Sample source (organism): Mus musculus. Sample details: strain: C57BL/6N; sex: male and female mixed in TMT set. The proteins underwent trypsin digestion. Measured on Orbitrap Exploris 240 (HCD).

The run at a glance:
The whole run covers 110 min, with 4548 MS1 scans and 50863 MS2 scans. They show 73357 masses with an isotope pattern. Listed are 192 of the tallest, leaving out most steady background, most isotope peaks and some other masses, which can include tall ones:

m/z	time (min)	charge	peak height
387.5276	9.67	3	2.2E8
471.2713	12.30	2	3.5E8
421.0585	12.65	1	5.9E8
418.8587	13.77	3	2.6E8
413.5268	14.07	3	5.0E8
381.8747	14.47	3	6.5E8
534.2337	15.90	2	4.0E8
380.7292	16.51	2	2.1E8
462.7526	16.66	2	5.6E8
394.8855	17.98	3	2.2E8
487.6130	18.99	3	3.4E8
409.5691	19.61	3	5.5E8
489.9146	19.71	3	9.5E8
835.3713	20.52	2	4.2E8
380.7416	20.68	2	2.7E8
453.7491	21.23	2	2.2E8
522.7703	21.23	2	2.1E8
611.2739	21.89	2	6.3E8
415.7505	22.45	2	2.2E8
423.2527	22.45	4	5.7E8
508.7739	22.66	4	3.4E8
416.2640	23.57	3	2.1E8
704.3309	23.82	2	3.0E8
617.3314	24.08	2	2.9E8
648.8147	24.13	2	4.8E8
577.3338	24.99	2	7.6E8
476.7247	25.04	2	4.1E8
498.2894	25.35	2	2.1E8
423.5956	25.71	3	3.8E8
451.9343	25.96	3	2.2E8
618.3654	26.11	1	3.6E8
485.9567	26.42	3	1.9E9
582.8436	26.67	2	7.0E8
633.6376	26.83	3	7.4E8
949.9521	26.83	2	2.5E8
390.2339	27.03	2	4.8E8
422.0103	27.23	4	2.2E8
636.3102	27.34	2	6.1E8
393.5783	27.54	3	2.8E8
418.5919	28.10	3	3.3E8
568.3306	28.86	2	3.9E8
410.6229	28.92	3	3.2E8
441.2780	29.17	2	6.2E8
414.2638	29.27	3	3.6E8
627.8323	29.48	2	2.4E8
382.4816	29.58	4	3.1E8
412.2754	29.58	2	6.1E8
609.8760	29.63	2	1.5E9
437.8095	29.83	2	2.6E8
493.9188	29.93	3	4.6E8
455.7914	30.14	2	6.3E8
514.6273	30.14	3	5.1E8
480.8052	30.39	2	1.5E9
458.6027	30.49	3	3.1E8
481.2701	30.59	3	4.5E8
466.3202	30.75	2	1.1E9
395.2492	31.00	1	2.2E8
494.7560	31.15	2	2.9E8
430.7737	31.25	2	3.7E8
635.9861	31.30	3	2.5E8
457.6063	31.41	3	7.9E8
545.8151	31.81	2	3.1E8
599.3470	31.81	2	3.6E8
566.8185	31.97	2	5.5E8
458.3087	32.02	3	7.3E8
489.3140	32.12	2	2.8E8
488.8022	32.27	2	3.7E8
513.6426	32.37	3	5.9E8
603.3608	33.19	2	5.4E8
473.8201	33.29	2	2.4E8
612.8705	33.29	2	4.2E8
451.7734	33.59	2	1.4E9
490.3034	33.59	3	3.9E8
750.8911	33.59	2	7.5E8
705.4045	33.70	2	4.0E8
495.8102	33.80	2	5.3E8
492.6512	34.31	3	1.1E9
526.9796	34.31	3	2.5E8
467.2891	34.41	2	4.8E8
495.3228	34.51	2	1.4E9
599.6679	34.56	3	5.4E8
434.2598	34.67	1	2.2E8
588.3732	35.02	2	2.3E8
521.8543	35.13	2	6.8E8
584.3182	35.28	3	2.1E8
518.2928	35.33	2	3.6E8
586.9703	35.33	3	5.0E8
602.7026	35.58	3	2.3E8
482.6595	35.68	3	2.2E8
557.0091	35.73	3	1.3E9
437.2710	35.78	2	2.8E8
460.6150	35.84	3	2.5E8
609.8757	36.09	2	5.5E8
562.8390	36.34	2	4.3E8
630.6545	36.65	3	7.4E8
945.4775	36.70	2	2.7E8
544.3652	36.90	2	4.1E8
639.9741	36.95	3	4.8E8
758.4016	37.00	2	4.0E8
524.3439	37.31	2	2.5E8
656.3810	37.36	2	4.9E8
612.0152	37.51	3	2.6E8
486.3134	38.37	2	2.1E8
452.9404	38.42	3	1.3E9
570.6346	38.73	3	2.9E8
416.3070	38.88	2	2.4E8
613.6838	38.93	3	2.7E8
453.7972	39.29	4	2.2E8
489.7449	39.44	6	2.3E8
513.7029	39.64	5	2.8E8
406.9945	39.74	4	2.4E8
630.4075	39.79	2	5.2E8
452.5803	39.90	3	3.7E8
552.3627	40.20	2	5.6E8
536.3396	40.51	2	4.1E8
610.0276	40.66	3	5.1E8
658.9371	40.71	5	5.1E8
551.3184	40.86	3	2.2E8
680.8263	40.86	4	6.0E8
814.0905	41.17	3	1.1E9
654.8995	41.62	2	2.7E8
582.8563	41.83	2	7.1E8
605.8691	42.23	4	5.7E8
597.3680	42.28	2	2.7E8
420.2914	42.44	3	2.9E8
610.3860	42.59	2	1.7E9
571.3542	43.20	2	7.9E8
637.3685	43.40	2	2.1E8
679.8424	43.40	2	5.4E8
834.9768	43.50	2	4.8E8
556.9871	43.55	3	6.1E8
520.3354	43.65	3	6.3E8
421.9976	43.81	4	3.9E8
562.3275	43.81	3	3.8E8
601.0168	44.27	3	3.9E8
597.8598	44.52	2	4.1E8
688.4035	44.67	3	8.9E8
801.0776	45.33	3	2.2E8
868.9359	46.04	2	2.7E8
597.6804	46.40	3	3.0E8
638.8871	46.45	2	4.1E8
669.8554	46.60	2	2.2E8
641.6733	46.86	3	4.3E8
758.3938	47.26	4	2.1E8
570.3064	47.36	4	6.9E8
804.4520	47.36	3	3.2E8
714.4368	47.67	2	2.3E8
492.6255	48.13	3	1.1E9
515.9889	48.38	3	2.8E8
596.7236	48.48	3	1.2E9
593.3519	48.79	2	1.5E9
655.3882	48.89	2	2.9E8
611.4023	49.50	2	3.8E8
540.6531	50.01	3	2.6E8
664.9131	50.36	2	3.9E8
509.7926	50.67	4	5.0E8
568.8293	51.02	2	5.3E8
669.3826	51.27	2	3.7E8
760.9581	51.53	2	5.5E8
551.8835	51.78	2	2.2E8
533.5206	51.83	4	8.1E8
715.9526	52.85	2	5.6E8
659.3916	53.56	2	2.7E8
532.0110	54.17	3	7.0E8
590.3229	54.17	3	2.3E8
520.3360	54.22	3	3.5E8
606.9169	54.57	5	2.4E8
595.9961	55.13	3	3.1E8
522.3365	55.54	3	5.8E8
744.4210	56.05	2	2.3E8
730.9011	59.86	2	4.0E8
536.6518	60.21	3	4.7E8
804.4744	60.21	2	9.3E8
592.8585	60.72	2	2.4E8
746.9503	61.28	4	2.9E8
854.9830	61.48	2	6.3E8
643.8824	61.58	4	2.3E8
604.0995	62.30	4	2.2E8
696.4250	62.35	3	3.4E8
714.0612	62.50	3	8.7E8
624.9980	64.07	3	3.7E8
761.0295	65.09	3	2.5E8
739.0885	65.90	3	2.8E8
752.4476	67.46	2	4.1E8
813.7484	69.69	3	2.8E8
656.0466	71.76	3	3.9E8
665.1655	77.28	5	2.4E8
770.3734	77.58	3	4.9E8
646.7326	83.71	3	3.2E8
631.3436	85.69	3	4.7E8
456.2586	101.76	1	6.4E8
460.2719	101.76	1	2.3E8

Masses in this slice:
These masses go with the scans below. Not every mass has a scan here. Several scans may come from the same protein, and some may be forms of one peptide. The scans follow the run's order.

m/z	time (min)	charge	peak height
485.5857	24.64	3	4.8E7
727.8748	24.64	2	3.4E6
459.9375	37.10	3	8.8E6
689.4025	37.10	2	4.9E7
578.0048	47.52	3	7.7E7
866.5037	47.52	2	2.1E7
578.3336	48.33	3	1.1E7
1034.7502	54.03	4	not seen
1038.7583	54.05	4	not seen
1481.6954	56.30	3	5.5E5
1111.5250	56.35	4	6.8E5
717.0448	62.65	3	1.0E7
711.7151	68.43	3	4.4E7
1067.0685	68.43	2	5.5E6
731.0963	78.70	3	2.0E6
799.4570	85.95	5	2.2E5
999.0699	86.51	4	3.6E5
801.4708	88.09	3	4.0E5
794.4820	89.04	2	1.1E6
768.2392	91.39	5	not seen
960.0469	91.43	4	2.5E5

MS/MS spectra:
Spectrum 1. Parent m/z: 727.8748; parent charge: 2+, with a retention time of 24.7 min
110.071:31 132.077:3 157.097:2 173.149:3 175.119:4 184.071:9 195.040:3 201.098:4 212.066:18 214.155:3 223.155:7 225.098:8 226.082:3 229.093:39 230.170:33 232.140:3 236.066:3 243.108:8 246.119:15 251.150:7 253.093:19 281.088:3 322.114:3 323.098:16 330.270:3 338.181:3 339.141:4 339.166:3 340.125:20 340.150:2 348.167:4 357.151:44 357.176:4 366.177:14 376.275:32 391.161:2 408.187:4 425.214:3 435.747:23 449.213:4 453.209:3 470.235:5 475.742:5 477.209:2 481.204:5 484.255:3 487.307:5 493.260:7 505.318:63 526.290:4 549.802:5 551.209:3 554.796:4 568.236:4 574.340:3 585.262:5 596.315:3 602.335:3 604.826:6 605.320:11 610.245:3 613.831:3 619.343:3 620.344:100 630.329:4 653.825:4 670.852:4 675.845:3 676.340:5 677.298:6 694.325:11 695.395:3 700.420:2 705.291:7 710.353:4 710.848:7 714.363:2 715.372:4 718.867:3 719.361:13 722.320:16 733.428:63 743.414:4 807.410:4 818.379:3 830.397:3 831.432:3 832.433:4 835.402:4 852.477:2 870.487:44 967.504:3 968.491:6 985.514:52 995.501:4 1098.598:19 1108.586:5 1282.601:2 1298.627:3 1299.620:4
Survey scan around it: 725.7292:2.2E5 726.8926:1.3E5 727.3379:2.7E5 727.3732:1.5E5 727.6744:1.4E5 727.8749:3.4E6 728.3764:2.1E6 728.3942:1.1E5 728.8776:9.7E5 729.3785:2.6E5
Rank 1: NNQIDHIDEK[+229.1629]
Est. probability: 0.99
From: Lumican (Lum, P51885)
Peak identities: 110.071: Imm-H, 201.098: a2, 212.066: b2-NH3, 223.155: int. HI-CO, 225.098: int. DH-CO, 229.093: b2, 230.170: intact tag, 243.108: int. NQ, 251.150: int. HI, 253.093: int. DH, 339.141: b3-H2O, 340.125: b3-NH3, 357.151: b3, 357.176: int. QID, 366.177: int. IDH, 376.275: y1, 435.747: y5++, 453.209: b4-NH3, 470.235: b4, 481.204: int. DHID, 484.255: y6-H2O++, 487.307: y2-H2O, 493.260: y6++, 505.318: y2, 549.802: y7++, 568.236: b5-NH3, 585.262: b5, 602.335: y3-H2O, 604.826: y8-H2O++, 605.320: y8-NH3++, 613.831: y8++, 620.344: y3, 670.852: y9++, 694.325: a6, 705.291: b6-NH3, 718.867: parent-H2O++, 719.361: parent-NH3++, 722.320: b6, 733.428: y4, 807.410: a7, 818.379: b7-NH3, 835.402: b7, 852.477: y5-H2O, 870.487: y5, 967.504: y6-H2O, 968.491: y6-NH3, 985.514: y6, 1098.598: y7

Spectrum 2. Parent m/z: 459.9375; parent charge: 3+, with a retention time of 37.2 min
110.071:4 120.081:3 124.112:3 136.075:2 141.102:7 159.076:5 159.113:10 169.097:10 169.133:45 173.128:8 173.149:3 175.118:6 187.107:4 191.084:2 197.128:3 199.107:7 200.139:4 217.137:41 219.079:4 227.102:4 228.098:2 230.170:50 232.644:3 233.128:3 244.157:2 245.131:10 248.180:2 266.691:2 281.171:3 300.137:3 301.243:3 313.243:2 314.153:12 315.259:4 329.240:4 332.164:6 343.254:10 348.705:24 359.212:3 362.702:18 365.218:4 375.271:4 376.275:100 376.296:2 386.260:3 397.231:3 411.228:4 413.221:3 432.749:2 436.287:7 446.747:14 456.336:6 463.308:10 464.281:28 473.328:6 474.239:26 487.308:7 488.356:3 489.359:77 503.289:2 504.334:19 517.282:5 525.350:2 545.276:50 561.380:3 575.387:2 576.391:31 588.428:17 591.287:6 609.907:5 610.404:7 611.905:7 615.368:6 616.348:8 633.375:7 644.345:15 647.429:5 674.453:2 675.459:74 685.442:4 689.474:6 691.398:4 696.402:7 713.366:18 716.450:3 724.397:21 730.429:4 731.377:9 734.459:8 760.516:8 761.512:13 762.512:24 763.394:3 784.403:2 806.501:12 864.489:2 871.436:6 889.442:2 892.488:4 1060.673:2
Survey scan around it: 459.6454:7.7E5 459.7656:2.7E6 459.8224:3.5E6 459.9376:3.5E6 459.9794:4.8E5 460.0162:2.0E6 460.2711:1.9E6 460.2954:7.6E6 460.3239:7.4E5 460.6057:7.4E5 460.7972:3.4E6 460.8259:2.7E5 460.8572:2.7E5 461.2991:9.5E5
Rank 1: [+229.1629]-EDAVSASLK[+229.1629]
Est. probability: 0.99
From: Lumican (Lum, P51885)
Peak identities: 230.170: intact tag, 359.212: b1, 376.275: y1, 474.239: b2, 489.359: y2, 517.282: a3, 545.276: b3, 576.391: y3, 616.348: a4, 644.345: b4, 647.429: y4, 713.366: b5-H2O, 716.450: y5-H2O, 731.377: b5, 734.459: y5, 784.403: b6-H2O, 871.436: b7-H2O, 889.442: b7

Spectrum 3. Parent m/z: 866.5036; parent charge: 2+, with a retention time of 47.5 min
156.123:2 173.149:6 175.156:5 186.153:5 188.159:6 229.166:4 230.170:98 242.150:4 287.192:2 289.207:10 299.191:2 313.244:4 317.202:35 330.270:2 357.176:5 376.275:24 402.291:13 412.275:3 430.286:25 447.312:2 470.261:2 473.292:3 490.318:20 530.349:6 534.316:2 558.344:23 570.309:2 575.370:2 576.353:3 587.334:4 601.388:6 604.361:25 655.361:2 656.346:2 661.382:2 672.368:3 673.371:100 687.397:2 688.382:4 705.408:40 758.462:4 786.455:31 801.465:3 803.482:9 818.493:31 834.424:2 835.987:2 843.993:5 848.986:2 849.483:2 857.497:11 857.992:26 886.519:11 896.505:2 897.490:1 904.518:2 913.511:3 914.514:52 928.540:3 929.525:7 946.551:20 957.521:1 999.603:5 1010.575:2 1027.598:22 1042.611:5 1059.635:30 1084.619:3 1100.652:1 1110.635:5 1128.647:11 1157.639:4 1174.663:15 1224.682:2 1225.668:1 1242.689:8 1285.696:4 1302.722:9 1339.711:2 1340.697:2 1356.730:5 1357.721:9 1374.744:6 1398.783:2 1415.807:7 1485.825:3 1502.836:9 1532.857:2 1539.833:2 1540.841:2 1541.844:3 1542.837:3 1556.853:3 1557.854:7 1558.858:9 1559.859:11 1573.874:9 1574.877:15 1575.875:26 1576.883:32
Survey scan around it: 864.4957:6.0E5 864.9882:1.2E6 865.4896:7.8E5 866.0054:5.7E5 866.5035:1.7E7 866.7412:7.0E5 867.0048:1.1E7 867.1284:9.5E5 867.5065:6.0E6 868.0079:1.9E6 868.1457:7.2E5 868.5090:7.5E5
Rank 1: [+229.1629]-SLQDLQLTNNK[+229.1629]
Est. probability: 0.99
From: Lumican (Lum, P51885)
Peak identities: 230.170: intact tag, 242.150: int. LQ, 289.207: a1, 317.202: b1, 357.176: int. LQD, 376.275: y1, 402.291: a2, 412.275: b2-H2O, 430.286: b2, 470.261: int. LQDL, 473.292: y2-NH3, 490.318: y2, 530.349: a3, 558.344: b3, 587.334: y3-NH3, 604.361: y3, 655.361: b4-H2O, 656.346: b4-NH3, 673.371: b4, 687.397: y4-H2O, 688.382: y4-NH3, 705.408: y4, 758.462: a5, 786.455: b5, 801.465: y5-NH3, 818.493: y5, 857.497: parent-H2O++, 857.992: parent-NH3++, 886.519: a6, 896.505: b6-H2O, 897.490: b6-NH3, 914.514: b6, 928.540: y6-H2O, 929.525: y6-NH3, 946.551: y6, 999.603: a7, 1010.575: b7-NH3, 1027.598: b7, 1042.611: y7-NH3, 1059.635: y7, 1100.652: a8, 1110.635: b8-H2O, 1128.647: b8, 1157.639: y8-NH3, 1174.663: y8, 1224.682: b9-H2O, 1225.668: b9-NH3, 1242.689: b9, 1285.696: y9-NH3, 1302.722: y9, 1339.711: b10-NH3, 1356.730: b10, 1398.783: y10-NH3, 1415.807: y10

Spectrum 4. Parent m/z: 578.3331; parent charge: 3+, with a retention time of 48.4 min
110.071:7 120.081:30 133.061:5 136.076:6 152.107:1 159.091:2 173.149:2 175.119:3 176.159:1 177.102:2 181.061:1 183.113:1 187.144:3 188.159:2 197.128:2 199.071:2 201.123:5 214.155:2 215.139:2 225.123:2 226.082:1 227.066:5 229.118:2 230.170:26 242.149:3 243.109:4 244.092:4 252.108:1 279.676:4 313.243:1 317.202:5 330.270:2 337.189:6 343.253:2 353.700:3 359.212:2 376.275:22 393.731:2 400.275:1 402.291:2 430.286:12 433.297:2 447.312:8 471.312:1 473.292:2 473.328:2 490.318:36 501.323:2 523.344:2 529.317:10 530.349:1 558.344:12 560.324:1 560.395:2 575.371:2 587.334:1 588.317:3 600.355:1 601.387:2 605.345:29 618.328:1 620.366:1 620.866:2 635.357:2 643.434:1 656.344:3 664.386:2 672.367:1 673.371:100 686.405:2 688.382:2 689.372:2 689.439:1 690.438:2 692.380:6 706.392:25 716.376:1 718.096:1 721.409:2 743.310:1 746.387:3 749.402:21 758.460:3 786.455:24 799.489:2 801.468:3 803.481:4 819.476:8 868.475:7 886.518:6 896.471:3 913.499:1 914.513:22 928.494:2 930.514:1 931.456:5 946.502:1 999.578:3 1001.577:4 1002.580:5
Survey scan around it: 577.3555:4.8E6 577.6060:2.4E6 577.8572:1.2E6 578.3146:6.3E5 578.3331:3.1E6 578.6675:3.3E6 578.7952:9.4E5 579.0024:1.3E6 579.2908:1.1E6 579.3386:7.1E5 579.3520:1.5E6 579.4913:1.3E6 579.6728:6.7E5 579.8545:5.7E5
Against scan 3, the neutral mass is about 0.98 Da heavier. Shared peaks include scan 3's b1, b2, b3, b4, b5, b6, y1 and y2. Moved by the same mass: scan 3's y3 to 605.345, y4 to 706.392, y5 to 819.476.
Rank 1: [+229.1629]-SLQDLQLTN[+0.9840]NK[+229.1629]
Est. probability: 0.99
From: Lumican (Lum, P51885)
Peak identities: 187.144: int. LT-CO, 197.128: int. LT-H2O, 201.123: int. DL-CO, 214.155: int. LQ-CO, 215.139: int. LT, 229.118: int. DL, 230.170: intact tag, 242.149: int. LQ, 244.092: int. QD, 317.202: b1, 353.700: y4++, 376.275: y1, 402.291: a2, 430.286: b2, 473.292: y2-NH3, 490.318: y2, 530.349: a3, 558.344: b3, 587.334: y3-H2O, 605.345: y3, 656.344: b4-NH3, 673.371: b4, 688.382: y4-H2O, 689.372: y4-NH3, 706.392: y4, 758.460: a5, 786.455: b5, 801.468: y5-H2O, 819.476: y5, 886.518: a6, 914.513: b6, 930.514: y6-NH3

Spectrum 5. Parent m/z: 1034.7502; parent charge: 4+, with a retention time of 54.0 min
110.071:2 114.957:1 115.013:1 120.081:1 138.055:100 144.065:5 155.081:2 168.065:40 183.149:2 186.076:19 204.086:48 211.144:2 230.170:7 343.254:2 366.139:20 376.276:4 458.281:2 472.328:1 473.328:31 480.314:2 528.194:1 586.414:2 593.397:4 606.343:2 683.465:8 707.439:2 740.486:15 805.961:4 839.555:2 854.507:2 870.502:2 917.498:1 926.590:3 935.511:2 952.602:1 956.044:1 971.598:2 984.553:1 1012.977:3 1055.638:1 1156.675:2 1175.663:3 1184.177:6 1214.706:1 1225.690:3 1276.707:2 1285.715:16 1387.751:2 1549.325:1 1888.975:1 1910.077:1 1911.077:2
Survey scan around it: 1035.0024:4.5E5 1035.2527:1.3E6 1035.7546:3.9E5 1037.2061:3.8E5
Rank 1: [+229.1629]-LHINYNNLTESVGPLPK[+229.1629] plus an N-glycan near 1769 Da; its composition is open
Est. probability: 0.90
From: Lumican (Lum, P51885)
Peak identities: 110.071: Imm-H, 138.055: ox HexNAc fragment, 144.065: ox HexNAc fragment, 155.081: int. GP, 168.065: ox HexNAc-2H2O, 183.149: int. PL-CO, 186.076: ox HexNAc-H2O, 204.086: ox HexNAc, 211.144: int. PL, 230.170: intact tag, 343.254: b1, 366.139: ox HexHexNAc, 376.276: y1, 473.328: y2, 480.314: b2, 528.194: ox Hex2HexNAc, 586.414: y3, 593.397: b3, 606.343: b8++, 683.465: y4, 707.439: b4, 740.486: y5, 839.555: y6, 870.502: b5, 926.590: y7, 935.511: y15-H2O++, 984.553: b6, 1055.638: y8, 1156.675: y9, 1184.177: Y0++, 1285.715: Y1++

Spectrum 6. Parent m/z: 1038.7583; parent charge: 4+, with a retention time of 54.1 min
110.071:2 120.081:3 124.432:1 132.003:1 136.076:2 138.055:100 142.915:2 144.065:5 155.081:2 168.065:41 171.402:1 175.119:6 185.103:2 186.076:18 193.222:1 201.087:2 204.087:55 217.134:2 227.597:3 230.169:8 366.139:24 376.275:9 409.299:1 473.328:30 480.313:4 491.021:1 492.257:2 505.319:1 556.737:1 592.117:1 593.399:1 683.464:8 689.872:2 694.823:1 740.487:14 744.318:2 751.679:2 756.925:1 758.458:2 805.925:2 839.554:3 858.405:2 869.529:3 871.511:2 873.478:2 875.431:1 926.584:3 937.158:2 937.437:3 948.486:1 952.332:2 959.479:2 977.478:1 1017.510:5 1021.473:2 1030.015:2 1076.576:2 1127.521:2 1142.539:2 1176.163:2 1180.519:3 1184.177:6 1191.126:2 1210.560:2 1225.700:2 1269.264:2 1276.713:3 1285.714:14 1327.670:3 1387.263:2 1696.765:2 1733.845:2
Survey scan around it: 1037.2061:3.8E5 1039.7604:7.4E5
Rank 1: [+229.1629]-LHINYNNLTESVGPLPK[+229.1629] with an N-glycan of about 1785 Da, composition not settled
Est. probability: 0.90
From: Lumican (Lum, P51885)
Peak identities: 110.071: Imm-H, 136.076: Imm-Y, 138.055: ox HexNAc fragment, 144.065: ox HexNAc fragment, 155.081: int. GP, 168.065: ox HexNAc-2H2O, 186.076: ox HexNAc-H2O, 204.087: ox HexNAc, 230.169: intact tag, 366.139: ox HexHexNAc, 376.275: y1, 473.328: y2, 480.313: b2, 593.399: b3, 683.464: y4, 740.487: y5, 805.925: b12-NH3++, 839.554: y6, 926.584: y7, 1184.177: Y0++, 1285.714: Y1++, 1387.263: Y2++

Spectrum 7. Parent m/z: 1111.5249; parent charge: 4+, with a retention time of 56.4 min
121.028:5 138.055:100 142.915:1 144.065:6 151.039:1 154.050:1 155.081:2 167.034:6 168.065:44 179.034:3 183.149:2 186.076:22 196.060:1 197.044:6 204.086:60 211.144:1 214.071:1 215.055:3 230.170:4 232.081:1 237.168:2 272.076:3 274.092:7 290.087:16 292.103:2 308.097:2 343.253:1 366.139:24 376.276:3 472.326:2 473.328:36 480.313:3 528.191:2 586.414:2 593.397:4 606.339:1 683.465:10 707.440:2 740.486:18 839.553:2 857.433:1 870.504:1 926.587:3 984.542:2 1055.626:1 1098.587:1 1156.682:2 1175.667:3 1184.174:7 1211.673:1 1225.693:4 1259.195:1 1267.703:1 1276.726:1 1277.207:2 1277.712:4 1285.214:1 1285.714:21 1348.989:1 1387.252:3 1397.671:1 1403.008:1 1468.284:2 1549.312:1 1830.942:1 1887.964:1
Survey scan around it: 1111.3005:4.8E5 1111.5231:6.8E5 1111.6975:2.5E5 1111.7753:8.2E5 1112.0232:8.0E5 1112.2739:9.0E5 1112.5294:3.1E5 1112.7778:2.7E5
Rank 1: [+229.1629]-LHINYNNLTESVGPLPK[+229.1629] with an N-glycan of about 2076 Da, composition not settled
Est. probability: 0.90
From: Lumican (Lum, P51885)
Peak identities: 138.055: ox HexNAc fragment, 144.065: ox HexNAc fragment, 155.081: int. GP, 168.065: ox HexNAc-2H2O, 183.149: int. PL-CO, 186.076: ox HexNAc-H2O, 204.086: ox HexNAc, 211.144: int. PL, 230.170: intact tag, 237.168: y2++, 274.092: ox NeuAc-H2O, 292.103: ox NeuAc, 343.253: b1, 366.139: ox HexHexNAc, 376.276: y1, 473.328: y2, 480.313: b2, 528.191: ox Hex2HexNAc, 586.414: y3, 593.397: b3, 606.339: b8++, 683.465: y4, 707.440: b4, 740.486: y5, 839.553: y6, 870.504: b5, 926.587: y7, 984.542: b6, 1055.626: y8, 1098.587: b7, 1156.682: y9, 1184.174: Y0++, 1211.673: b8, 1285.714: Y1++, 1387.252: Y2++, 1468.284: Y3++, 1549.312: Y4++

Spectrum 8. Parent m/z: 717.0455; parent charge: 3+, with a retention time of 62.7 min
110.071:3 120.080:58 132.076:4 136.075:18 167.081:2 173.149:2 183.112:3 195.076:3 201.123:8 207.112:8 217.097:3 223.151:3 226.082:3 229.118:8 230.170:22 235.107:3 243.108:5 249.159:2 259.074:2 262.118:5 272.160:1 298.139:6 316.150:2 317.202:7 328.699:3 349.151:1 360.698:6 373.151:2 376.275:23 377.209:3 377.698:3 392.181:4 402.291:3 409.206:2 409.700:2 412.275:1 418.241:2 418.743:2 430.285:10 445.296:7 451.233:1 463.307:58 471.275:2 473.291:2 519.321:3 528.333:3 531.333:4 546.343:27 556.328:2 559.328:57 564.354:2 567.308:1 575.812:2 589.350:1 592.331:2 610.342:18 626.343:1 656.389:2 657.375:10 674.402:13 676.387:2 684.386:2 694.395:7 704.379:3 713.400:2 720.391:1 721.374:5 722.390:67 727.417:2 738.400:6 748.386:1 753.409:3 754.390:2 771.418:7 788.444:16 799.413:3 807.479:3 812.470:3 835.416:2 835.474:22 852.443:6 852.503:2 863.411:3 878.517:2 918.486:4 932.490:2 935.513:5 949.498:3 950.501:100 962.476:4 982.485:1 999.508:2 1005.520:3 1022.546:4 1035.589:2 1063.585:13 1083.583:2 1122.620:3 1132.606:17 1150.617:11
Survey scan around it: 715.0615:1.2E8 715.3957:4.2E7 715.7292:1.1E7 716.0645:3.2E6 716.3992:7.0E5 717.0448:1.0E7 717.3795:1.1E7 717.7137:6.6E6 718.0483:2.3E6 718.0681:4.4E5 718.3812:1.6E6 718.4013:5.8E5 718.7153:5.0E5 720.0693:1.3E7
Rank 1: [+229.1629]-SLEYLDLSFNQM[+15.9949]SK[+229.1629]
Est. probability: 0.99
From: Lumican (Lum, P51885)
Peak identities: 120.080: Imm-F, 136.075: Imm-Y, 183.112: int. LS-H2O, 201.123: int. LS, 207.112: int. SF-CO, 217.097: int. SF-H2O, 223.151: y2-H2O++, 229.118: int. LD, 230.170: intact tag, 235.107: int. SF, 243.108: int. NQ, 262.118: int. FN, 298.139: int. DLS-H2O, 316.150: int. DLS, 317.202: b1, 349.151: int. SFN, 360.698: y4-H2O++, 376.275: y1, 392.181: int. YLD, 402.291: a2, 412.275: b2-H2O, 430.285: b2, 445.296: y2-H2O, 463.307: y2, 531.333: a3, 546.343: y3-CH4SO, 559.328: b3, 592.331: y3-H2O, 610.342: y3, 674.402: y4-CH4SO, 694.395: a4, 704.379: b4-H2O, 720.391: y4-H2O, 721.374: y4-NH3, 722.390: b4, 738.400: y4, 788.444: y5-CH4SO, 807.479: a5, 835.416: y5-NH3, 835.474: b5, 852.443: y5, 932.490: b6-H2O, 935.513: y6-CH4SO, 950.501: b6, 982.485: y6-NH3, 999.508: y6, 1022.546: y7-CH4SO, 1035.589: a7, 1063.585: b7, 1122.620: a8, 1132.606: b8-H2O, 1150.617: b8

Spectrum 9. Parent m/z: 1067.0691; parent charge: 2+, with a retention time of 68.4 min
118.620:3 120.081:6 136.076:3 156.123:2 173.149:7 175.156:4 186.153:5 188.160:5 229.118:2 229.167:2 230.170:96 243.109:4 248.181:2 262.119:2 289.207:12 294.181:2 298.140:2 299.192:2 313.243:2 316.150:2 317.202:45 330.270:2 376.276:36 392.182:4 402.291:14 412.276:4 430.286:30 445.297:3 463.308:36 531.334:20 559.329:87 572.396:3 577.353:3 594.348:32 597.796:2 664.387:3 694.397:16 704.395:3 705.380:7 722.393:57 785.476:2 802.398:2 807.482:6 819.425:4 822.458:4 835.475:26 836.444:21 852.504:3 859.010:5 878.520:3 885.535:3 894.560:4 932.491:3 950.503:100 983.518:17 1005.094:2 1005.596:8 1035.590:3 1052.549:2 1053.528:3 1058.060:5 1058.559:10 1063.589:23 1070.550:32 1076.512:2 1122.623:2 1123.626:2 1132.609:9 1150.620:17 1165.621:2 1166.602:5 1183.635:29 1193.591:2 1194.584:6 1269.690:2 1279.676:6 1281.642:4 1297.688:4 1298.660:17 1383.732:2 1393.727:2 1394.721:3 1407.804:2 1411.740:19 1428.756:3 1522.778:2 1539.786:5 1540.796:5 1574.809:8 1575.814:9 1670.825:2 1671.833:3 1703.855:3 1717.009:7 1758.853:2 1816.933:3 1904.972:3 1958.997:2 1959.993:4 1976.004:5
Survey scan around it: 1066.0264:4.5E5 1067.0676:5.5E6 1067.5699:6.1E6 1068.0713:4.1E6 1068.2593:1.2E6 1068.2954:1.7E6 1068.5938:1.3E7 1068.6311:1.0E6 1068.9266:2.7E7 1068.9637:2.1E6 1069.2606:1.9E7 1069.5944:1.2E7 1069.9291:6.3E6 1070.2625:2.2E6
Against scan 8, this peptide measures about 15.99 Da lighter. The peaks in common include scan 8's b3, b4, b5, b6, b7, b8, y1 and y2. Shifted by that mass: that scan's y3 to 594.348, y5 to 836.444, y6 to 983.518.
Rank 1: [+229.1629]-SLEYLDLSFNQMSK[+229.1629]
Est. probability: 0.99
From: Lumican (Lum, P51885)
Peak identities: 120.081: Imm-F, 136.076: Imm-Y, 229.118: int. LD, 230.170: intact tag, 243.109: int. NQ, 262.119: int. FN, 289.207: a1, 298.140: int. DLS-H2O, 316.150: int. DLS, 317.202: b1, 376.276: y1, 392.182: int. YLD, 402.291: a2, 412.276: b2-H2O, 430.286: b2, 445.297: y2-H2O, 463.308: y2, 531.334: a3, 559.329: b3, 594.348: y3, 694.397: a4, 704.395: y4-H2O, 705.380: y4-NH3, 722.393: b4, 807.482: a5, 819.425: y5-NH3, 835.475: b5, 836.444: y5, 932.491: b6-H2O, 950.503: b6, 983.518: y6, 1035.590: a7, 1053.528: y7-NH3, 1058.060: parent-H2O++, 1058.559: parent-NH3++, 1063.589: b7, 1070.550: y7, 1122.623: a8, 1123.626: a8 iso1, 1132.609: b8-H2O, 1150.620: b8, 1165.621: y8-H2O, 1166.602: y8-NH3, 1183.635: y8, 1269.690: a9, 1279.676: b9-H2O, 1281.642: y9-NH3, 1297.688: b9, 1298.660: y9, 1383.732: a10, 1393.727: b10-H2O, 1394.721: b10-H2O iso1, 1411.740: b10, 1539.786: b11, 1540.796: b11 iso1, 1574.809: y11, 1575.814: y11 iso1, 1670.825: b12, 1671.833: b12 iso1, 1703.855: y12, 1816.933: y13

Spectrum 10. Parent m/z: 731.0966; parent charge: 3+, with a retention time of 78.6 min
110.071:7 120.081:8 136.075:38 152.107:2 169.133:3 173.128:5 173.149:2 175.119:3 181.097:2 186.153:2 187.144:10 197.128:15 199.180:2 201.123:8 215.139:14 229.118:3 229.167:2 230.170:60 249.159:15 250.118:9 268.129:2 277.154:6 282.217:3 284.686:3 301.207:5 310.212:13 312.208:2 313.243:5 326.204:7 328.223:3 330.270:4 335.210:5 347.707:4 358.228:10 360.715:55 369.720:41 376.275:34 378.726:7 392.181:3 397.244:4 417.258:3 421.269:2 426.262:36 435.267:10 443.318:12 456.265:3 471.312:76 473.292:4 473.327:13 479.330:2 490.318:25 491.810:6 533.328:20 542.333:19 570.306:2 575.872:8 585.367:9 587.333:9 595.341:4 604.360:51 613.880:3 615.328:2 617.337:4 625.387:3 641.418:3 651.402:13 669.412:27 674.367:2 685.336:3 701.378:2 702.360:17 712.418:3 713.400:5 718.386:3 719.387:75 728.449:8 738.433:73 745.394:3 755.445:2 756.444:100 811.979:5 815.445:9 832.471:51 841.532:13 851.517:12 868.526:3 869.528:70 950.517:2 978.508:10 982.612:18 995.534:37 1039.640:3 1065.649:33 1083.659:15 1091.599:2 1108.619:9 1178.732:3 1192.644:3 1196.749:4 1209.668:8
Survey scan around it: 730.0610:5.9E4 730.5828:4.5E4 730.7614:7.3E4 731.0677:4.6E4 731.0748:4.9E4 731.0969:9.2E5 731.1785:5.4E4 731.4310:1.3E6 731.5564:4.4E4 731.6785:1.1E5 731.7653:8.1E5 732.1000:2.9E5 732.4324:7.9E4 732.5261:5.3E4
Rank 1: [+229.1629]-AGLPTSLLTLYLDNNK[+229.1629]
Est. probability: 0.99
From: Lumican (Lum, P51885)
Peak identities: 136.075: Imm-Y, 173.128: int. SL-CO, 187.144: int. LT-CO, 197.128: int. LT-H2O, 201.123: int. SL, 215.139: int. LT, 229.118: int. LD, 230.170: intact tag, 249.159: int. LY-CO, 277.154: int. LY, 301.207: b1, 310.212: int. LLT-H2O, 328.223: int. LLT, 358.228: b2, 376.275: y1, 392.181: int. YLD, 443.318: a3, 471.312: b3, 473.292: y2-NH3, 490.318: y2, 587.333: y3-NH3, 604.360: y3, 641.418: a5, 651.402: b5-H2O, 669.412: b5, 701.378: y4-H2O, 702.360: y4-NH3, 719.387: y4, 728.449: a6, 738.433: b6-H2O, 756.444: b6, 815.445: y5-NH3, 832.471: y5, 841.532: a7, 851.517: b7-H2O, 869.528: b7, 978.508: y6-NH3, 982.612: b8, 995.534: y6, 1065.649: b9-H2O, 1083.659: b9, 1091.599: y7-NH3, 1108.619: y7, 1178.732: b10-H2O, 1192.644: y8-NH3, 1196.749: b10, 1209.668: y8

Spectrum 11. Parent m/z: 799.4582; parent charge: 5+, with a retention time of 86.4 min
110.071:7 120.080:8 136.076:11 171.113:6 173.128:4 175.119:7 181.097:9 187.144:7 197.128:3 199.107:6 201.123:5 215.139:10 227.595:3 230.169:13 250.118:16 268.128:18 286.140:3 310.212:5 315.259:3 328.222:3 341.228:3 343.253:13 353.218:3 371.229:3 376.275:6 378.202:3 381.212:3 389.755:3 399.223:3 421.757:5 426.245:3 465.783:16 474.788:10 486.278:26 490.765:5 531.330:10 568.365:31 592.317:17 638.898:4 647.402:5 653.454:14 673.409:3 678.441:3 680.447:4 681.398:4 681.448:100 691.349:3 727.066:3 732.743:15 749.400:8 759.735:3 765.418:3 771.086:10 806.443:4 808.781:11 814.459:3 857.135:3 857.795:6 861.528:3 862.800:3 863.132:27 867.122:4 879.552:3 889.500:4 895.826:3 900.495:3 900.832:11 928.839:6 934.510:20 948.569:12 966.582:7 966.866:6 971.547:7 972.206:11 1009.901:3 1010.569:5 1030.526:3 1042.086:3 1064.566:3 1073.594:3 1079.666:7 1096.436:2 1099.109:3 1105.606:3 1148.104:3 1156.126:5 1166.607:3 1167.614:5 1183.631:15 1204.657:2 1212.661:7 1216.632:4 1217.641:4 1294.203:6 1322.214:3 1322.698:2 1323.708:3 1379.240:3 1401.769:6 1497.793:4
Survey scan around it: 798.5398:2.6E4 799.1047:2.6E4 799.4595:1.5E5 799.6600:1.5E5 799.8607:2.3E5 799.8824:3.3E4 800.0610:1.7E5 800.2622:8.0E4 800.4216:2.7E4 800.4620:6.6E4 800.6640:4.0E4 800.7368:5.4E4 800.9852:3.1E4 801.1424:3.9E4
Rank 1: [+229.1629]-LPAGLPTSLLTLYLDNNK[+229.1629]ISNIPDEYFK[+229.1629]R
Est. probability: 0.99
From: Lumican (Lum, P51885)
Peak identities: 120.080: Imm-F, 136.076: Imm-Y, 171.113: int. GL, 173.128: int. SL-CO, 175.119: y1, 181.097: int. PT-H2O, 187.144: int. LT-CO, 197.128: int. LT-H2O, 199.107: int. PT, 201.123: int. SL, 215.139: int. LT, 230.169: intact tag, 268.128: int. PTS-H2O, 286.140: int. PTS, 310.212: int. LLT-H2O, 315.259: a1, 328.222: int. LLT, 343.253: b1, 378.202: int. TLY, 399.223: int. LPTS, 421.757: y4++, 486.278: y5++, 568.365: b4, 592.317: y7++, 653.454: a5, 681.448: b5, 732.743: y14+++, 749.400: y10++, 771.086: y15+++, 808.781: y16+++, 863.132: y17+++, 879.552: b7, 900.832: y18+++, 934.510: y19+++, 948.569: b8-H2O, 966.582: b8, 971.547: y5, 972.206: y20+++, 1009.901: y21+++, 1079.666: b9, 1156.126: y15++, 1166.607: y7-NH3, 1183.631: y7, 1212.661: y16++, 1294.203: y17++, 1497.793: y10

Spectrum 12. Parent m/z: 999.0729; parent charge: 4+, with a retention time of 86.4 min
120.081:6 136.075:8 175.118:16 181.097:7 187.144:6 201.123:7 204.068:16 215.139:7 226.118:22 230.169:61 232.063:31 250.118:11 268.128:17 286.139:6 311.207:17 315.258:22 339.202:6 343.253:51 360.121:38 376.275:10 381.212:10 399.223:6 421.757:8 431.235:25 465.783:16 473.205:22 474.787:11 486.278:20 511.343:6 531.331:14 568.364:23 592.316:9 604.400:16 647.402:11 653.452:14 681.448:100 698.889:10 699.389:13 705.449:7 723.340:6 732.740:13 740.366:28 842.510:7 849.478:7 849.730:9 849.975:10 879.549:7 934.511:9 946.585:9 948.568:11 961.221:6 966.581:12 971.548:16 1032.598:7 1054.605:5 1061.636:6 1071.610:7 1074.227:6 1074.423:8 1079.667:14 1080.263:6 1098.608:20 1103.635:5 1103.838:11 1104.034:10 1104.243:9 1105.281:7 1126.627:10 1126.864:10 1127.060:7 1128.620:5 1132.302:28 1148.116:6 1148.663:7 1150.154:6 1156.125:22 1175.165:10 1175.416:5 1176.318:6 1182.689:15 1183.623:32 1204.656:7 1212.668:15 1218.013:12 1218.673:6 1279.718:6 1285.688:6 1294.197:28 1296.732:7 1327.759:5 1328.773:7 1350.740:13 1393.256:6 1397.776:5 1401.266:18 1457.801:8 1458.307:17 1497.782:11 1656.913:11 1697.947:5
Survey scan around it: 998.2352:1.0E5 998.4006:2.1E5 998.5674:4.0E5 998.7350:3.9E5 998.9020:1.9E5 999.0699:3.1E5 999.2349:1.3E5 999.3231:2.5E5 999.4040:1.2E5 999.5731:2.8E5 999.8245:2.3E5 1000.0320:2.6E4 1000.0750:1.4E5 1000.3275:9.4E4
Same neutral mass as scan 11, at another charge and at about the same time. Shared peaks include that scan's y7, y7++, y10, y14+++, y15++, y16++, y17++ and y19+++.
Rank 1: [+229.1629]-LPAGLPTSLLTLYLDNNK[+229.1629]ISNIPDEYFK[+229.1629]R
Est. probability: 0.99
From: Lumican (Lum, P51885)
Peak identities: 120.081: Imm-F, 136.075: Imm-Y, 175.118: y1, 187.144: int. LT-CO, 201.123: int. SL, 215.139: int. LT, 226.118: int. PAG, 230.169: intact tag, 268.128: int. PTS-H2O, 286.139: int. PTS, 315.258: a1, 339.202: int. PAGL, 343.253: b1, 399.223: int. LPTS, 421.757: y4++, 486.278: y5++, 511.343: b3, 568.364: b4, 592.316: y7++, 653.452: a5, 681.448: b5, 732.740: y14+++, 842.510: y4, 879.549: b7, 934.511: y19+++, 948.568: b8-H2O, 966.581: b8, 971.548: y5, 1079.667: b9, 1098.608: y14++, 1156.125: y15++, 1183.623: y7, 1212.668: y16++, 1285.688: y17-NH3++, 1294.197: y17++, 1350.740: y18++, 1401.266: y19++, 1457.801: y20++, 1458.307: y20++ iso1, 1497.782: y10, 1656.913: y24++

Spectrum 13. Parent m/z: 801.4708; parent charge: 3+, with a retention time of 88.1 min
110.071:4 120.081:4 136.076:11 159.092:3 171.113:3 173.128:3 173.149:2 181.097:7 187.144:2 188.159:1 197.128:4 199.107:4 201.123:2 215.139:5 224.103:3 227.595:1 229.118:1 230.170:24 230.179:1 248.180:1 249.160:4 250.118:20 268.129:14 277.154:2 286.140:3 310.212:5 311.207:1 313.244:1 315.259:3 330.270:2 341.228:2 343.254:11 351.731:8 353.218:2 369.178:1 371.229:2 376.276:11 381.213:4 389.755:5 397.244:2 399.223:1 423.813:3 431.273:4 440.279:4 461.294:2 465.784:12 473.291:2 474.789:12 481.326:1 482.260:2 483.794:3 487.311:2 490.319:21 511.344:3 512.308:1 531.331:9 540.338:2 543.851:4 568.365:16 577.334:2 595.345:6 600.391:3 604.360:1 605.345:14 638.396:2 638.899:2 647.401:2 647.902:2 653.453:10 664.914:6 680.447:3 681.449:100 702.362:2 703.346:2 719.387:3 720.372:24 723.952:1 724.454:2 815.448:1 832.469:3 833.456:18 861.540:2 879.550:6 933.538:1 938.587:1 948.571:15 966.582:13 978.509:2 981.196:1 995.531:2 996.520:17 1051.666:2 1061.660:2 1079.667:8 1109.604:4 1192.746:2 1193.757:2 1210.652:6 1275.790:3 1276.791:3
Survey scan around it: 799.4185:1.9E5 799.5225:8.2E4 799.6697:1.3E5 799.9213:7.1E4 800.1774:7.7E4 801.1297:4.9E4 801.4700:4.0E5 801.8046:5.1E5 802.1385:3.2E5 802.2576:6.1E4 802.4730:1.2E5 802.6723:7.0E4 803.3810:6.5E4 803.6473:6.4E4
Against scan 11, the neutral mass is about 1590.86 Da lighter. The peaks in common include scan 11's b1, b4, b5, b7, b8 and b9.
Rank 1: [+229.1629]-LPAGLPTSLLTLYLDN[+0.9840]NK[+229.1629]
Est. probability: 0.98
From: Lumican (Lum, P51885)
Peak identities: 136.076: Imm-Y, 171.113: int. GL, 173.128: int. SL-CO, 181.097: int. PT-H2O, 187.144: int. LT-CO, 197.128: int. LT-H2O, 199.107: int. PT, 201.123: int. SL, 215.139: int. LT, 229.118: int. LD, 230.170: intact tag, 249.160: int. LY-CO, 268.129: int. PTS-H2O, 277.154: int. LY, 286.140: int. PTS, 315.259: a1, 343.254: b1, 376.276: y1, 399.223: int. LPTS, 473.291: y2-NH3, 490.319: y2, 511.344: b3, 512.308: int. PTSLL, 568.365: b4, 605.345: y3, 653.453: a5, 681.449: b5, 702.362: y4-H2O, 703.346: y4-NH3, 720.372: y4, 815.448: y5-H2O, 833.456: y5, 861.540: b7-H2O, 879.550: b7, 938.587: a8, 948.571: b8-H2O, 966.582: b8, 978.509: y6-H2O, 996.520: y6, 1051.666: a9, 1061.660: b9-H2O, 1079.667: b9, 1109.604: y7, 1192.746: b10, 1193.757: b10 iso1, 1210.652: y8, 1275.790: b11-H2O, 1276.791: b11-H2O iso1

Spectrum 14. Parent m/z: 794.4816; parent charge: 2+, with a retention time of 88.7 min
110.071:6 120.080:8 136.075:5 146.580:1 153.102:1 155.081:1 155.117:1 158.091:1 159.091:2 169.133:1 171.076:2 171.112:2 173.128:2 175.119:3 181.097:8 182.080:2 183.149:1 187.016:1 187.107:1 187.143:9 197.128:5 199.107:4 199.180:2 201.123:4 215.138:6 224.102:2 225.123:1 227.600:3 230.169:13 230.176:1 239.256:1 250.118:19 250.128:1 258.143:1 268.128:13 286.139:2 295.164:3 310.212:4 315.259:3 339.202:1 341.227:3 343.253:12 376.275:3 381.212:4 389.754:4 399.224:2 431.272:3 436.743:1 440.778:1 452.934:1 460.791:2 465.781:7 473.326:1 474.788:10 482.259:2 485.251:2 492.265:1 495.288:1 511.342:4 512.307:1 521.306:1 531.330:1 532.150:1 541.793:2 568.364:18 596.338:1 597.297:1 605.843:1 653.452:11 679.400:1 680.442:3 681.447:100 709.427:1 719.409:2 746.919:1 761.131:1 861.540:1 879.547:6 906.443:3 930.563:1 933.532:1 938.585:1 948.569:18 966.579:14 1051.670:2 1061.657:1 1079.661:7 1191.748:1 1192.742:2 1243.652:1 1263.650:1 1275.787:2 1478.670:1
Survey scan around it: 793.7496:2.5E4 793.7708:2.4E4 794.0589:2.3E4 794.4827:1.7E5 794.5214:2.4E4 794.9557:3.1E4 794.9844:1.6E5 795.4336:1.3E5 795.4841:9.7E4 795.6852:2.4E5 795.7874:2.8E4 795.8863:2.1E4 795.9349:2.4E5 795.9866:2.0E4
Compared with scan 11, this peptide measures about 2405.31 Da lighter. Recurring here: scan 11's b1, b4, b5, b7, b8 and b9.
Rank 1: [+229.1629]-LPAGLPTSLLTLY
Est. probability: 0.99
From: Lumican (Lum, P51885)
Peak identities: 136.075: Imm-Y, 171.112: int. GL, 173.128: int. SL-CO, 181.097: int. PT-H2O, 182.080: y1, 187.143: int. LT-CO, 197.128: int. LT-H2O, 199.107: int. PT, 201.123: int. SL, 215.138: int. LT, 230.169: intact tag, 268.128: int. PTS-H2O, 286.139: int. PTS, 295.164: y2, 315.259: a1, 339.202: int. PAGL, 343.253: b1, 399.224: int. LPTS, 511.342: b3, 512.307: int. PTSLL, 568.364: b4, 653.452: a5, 681.447: b5, 861.540: b7-H2O, 879.547: b7, 938.585: a8, 948.569: b8-H2O, 966.579: b8, 1051.670: a9, 1061.657: b9-H2O, 1079.661: b9, 1192.742: b10, 1275.787: b11-H2O

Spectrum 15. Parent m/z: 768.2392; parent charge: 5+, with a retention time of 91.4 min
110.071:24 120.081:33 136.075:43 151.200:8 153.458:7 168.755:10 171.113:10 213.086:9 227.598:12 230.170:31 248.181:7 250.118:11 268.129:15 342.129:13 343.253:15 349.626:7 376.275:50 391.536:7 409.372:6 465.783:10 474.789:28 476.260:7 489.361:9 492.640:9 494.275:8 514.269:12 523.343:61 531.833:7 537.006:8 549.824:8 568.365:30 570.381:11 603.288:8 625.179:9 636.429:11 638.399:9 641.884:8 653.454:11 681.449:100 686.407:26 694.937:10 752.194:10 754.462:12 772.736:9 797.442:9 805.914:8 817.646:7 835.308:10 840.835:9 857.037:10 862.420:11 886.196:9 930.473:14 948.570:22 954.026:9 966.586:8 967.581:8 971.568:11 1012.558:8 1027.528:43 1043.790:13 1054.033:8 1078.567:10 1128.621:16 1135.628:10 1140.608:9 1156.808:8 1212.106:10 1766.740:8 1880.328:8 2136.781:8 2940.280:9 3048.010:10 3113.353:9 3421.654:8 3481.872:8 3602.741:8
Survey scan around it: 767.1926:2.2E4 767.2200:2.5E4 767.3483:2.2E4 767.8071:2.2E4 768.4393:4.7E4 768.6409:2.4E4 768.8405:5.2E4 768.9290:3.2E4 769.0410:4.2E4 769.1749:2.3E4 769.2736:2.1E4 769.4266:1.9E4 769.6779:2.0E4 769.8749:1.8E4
Compared with scan 11, the neutral mass is about 156.10 Da lighter. Recurring here: that scan's b1, b4, b5 and b8. Moved by the same mass, divided by the ion's charge: scan 11's y7 to 1027.528 (y6 here), y7++ to 514.269 (y6++ here).
Rank 1: [+229.1629]-LPAGLPTSLLTLYLDNNK[+229.1629]ISNIPDEYFK[+229.1629]
Est. probability: 0.90
From: Lumican (Lum, P51885)
Peak identities: 120.081: Imm-F, 136.075: Imm-Y, 171.113: int. GL, 213.086: int. PD, 230.170: intact tag, 342.129: int. PDE, 343.253: b1, 376.275: y1, 514.269: y6++, 523.343: y2, 568.365: b4, 653.454: a5, 681.449: b5, 686.407: y3, 797.442: y4-H2O, 930.473: y5, 948.570: b8-H2O, 966.586: b8, 967.581: b8 iso1, 1027.528: y6, 1140.608: y7

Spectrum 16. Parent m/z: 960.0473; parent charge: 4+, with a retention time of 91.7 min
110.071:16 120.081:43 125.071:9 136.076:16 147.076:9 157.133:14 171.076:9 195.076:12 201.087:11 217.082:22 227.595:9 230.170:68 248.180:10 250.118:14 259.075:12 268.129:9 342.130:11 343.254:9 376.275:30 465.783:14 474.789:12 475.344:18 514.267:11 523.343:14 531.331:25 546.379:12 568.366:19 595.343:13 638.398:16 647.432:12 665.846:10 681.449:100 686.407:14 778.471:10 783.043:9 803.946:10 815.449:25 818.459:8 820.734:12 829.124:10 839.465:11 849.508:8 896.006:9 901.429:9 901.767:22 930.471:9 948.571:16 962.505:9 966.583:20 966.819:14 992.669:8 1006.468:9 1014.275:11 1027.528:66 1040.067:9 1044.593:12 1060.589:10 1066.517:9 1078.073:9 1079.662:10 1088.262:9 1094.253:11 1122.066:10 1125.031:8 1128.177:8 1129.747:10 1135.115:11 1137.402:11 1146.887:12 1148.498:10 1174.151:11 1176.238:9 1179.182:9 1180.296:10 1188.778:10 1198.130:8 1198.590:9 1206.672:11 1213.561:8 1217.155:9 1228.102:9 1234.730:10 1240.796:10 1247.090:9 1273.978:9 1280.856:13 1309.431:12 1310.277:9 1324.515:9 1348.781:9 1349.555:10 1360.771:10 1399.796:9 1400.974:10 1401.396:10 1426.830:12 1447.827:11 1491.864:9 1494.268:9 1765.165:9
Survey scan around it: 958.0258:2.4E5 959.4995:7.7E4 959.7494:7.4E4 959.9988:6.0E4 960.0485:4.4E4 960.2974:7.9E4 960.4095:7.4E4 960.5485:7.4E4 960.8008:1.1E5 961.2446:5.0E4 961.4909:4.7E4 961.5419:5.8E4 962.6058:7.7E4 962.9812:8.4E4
Same neutral mass as scan 15, in a different charge state and at about the same time. Recurring here: that scan's b5, b8, y1, y2, y3, y5, y6 and y6++.
Rank 1: [+229.1629]-LPAGLPTSLLTLYLDNNK[+229.1629]ISNIPDEYFK[+229.1629]
Est. probability: 0.90
From: Lumican (Lum, P51885)
Peak identities: 120.081: Imm-F, 136.076: Imm-Y, 230.170: intact tag, 342.130: int. PDE, 343.254: b1, 376.275: y1, 514.267: y6++, 523.343: y2, 568.366: b4, 681.449: b5, 686.407: y3, 815.449: y4, 930.471: y5, 948.571: b8-H2O, 966.583: b8, 1027.528: y6, 1078.073: y14++, 1079.662: b9

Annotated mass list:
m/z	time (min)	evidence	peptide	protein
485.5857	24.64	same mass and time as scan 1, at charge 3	NNQIDHIDEK[+229.1629]	Lum
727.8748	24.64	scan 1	NNQIDHIDEK[+229.1629]	Lum
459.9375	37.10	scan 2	[+229.1629]-EDAVSASLK[+229.1629]	Lum
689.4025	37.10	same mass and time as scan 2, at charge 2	[+229.1629]-EDAVSASLK[+229.1629]	Lum
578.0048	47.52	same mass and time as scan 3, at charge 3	[+229.1629]-SLQDLQLTNNK[+229.1629]	Lum
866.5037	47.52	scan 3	[+229.1629]-SLQDLQLTNNK[+229.1629]	Lum
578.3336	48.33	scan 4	[+229.1629]-SLQDLQLTN[+0.9840]NK[+229.1629]	Lum
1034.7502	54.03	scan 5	[+229.1629]-LHINYNNLTESVGPLPK[+229.1629] plus an N-glycan near 1769 Da; its composition is open	Lum
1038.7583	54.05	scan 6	[+229.1629]-LHINYNNLTESVGPLPK[+229.1629] with an N-glycan of about 1785 Da, composition not settled	Lum
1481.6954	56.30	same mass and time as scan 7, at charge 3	[+229.1629]-LHINYNNLTESVGPLPK[+229.1629] carrying about 2076 Da of N-glycan of unsettled composition	Lum
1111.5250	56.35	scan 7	[+229.1629]-LHINYNNLTESVGPLPK[+229.1629] carrying about 2076 Da of N-glycan of unsettled composition	Lum
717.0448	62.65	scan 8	[+229.1629]-SLEYLDLSFNQM[+15.9949]SK[+229.1629]	Lum
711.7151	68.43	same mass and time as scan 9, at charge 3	[+229.1629]-SLEYLDLSFNQMSK[+229.1629]	Lum
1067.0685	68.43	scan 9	[+229.1629]-SLEYLDLSFNQMSK[+229.1629]	Lum
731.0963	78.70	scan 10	[+229.1629]-AGLPTSLLTLYLDNNK[+229.1629]	Lum
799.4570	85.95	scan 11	[+229.1629]-LPAGLPTSLLTLYLDNNK[+229.1629]ISNIPDEYFK[+229.1629]R	Lum
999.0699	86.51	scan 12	[+229.1629]-LPAGLPTSLLTLYLDNNK[+229.1629]ISNIPDEYFK[+229.1629]R	Lum
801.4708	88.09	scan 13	[+229.1629]-LPAGLPTSLLTLYLDN[+0.9840]NK[+229.1629]	Lum
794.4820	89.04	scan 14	[+229.1629]-LPAGLPTSLLTLY	Lum
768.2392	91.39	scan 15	[+229.1629]-LPAGLPTSLLTLYLDNNK[+229.1629]ISNIPDEYFK[+229.1629]	Lum
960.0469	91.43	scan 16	[+229.1629]-LPAGLPTSLLTLYLDNNK[+229.1629]ISNIPDEYFK[+229.1629]	Lum

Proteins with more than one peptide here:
- Scans 1, 2, 3, 4, 5, 6, 7, 8, 9, 10, 11, 12, 13, 14, 15 and 16: 10 peptides of Lumican (Lum, P51885). These scans cover residues 75-84, 121-148, 173-181 and 185-227 of its 338 residues.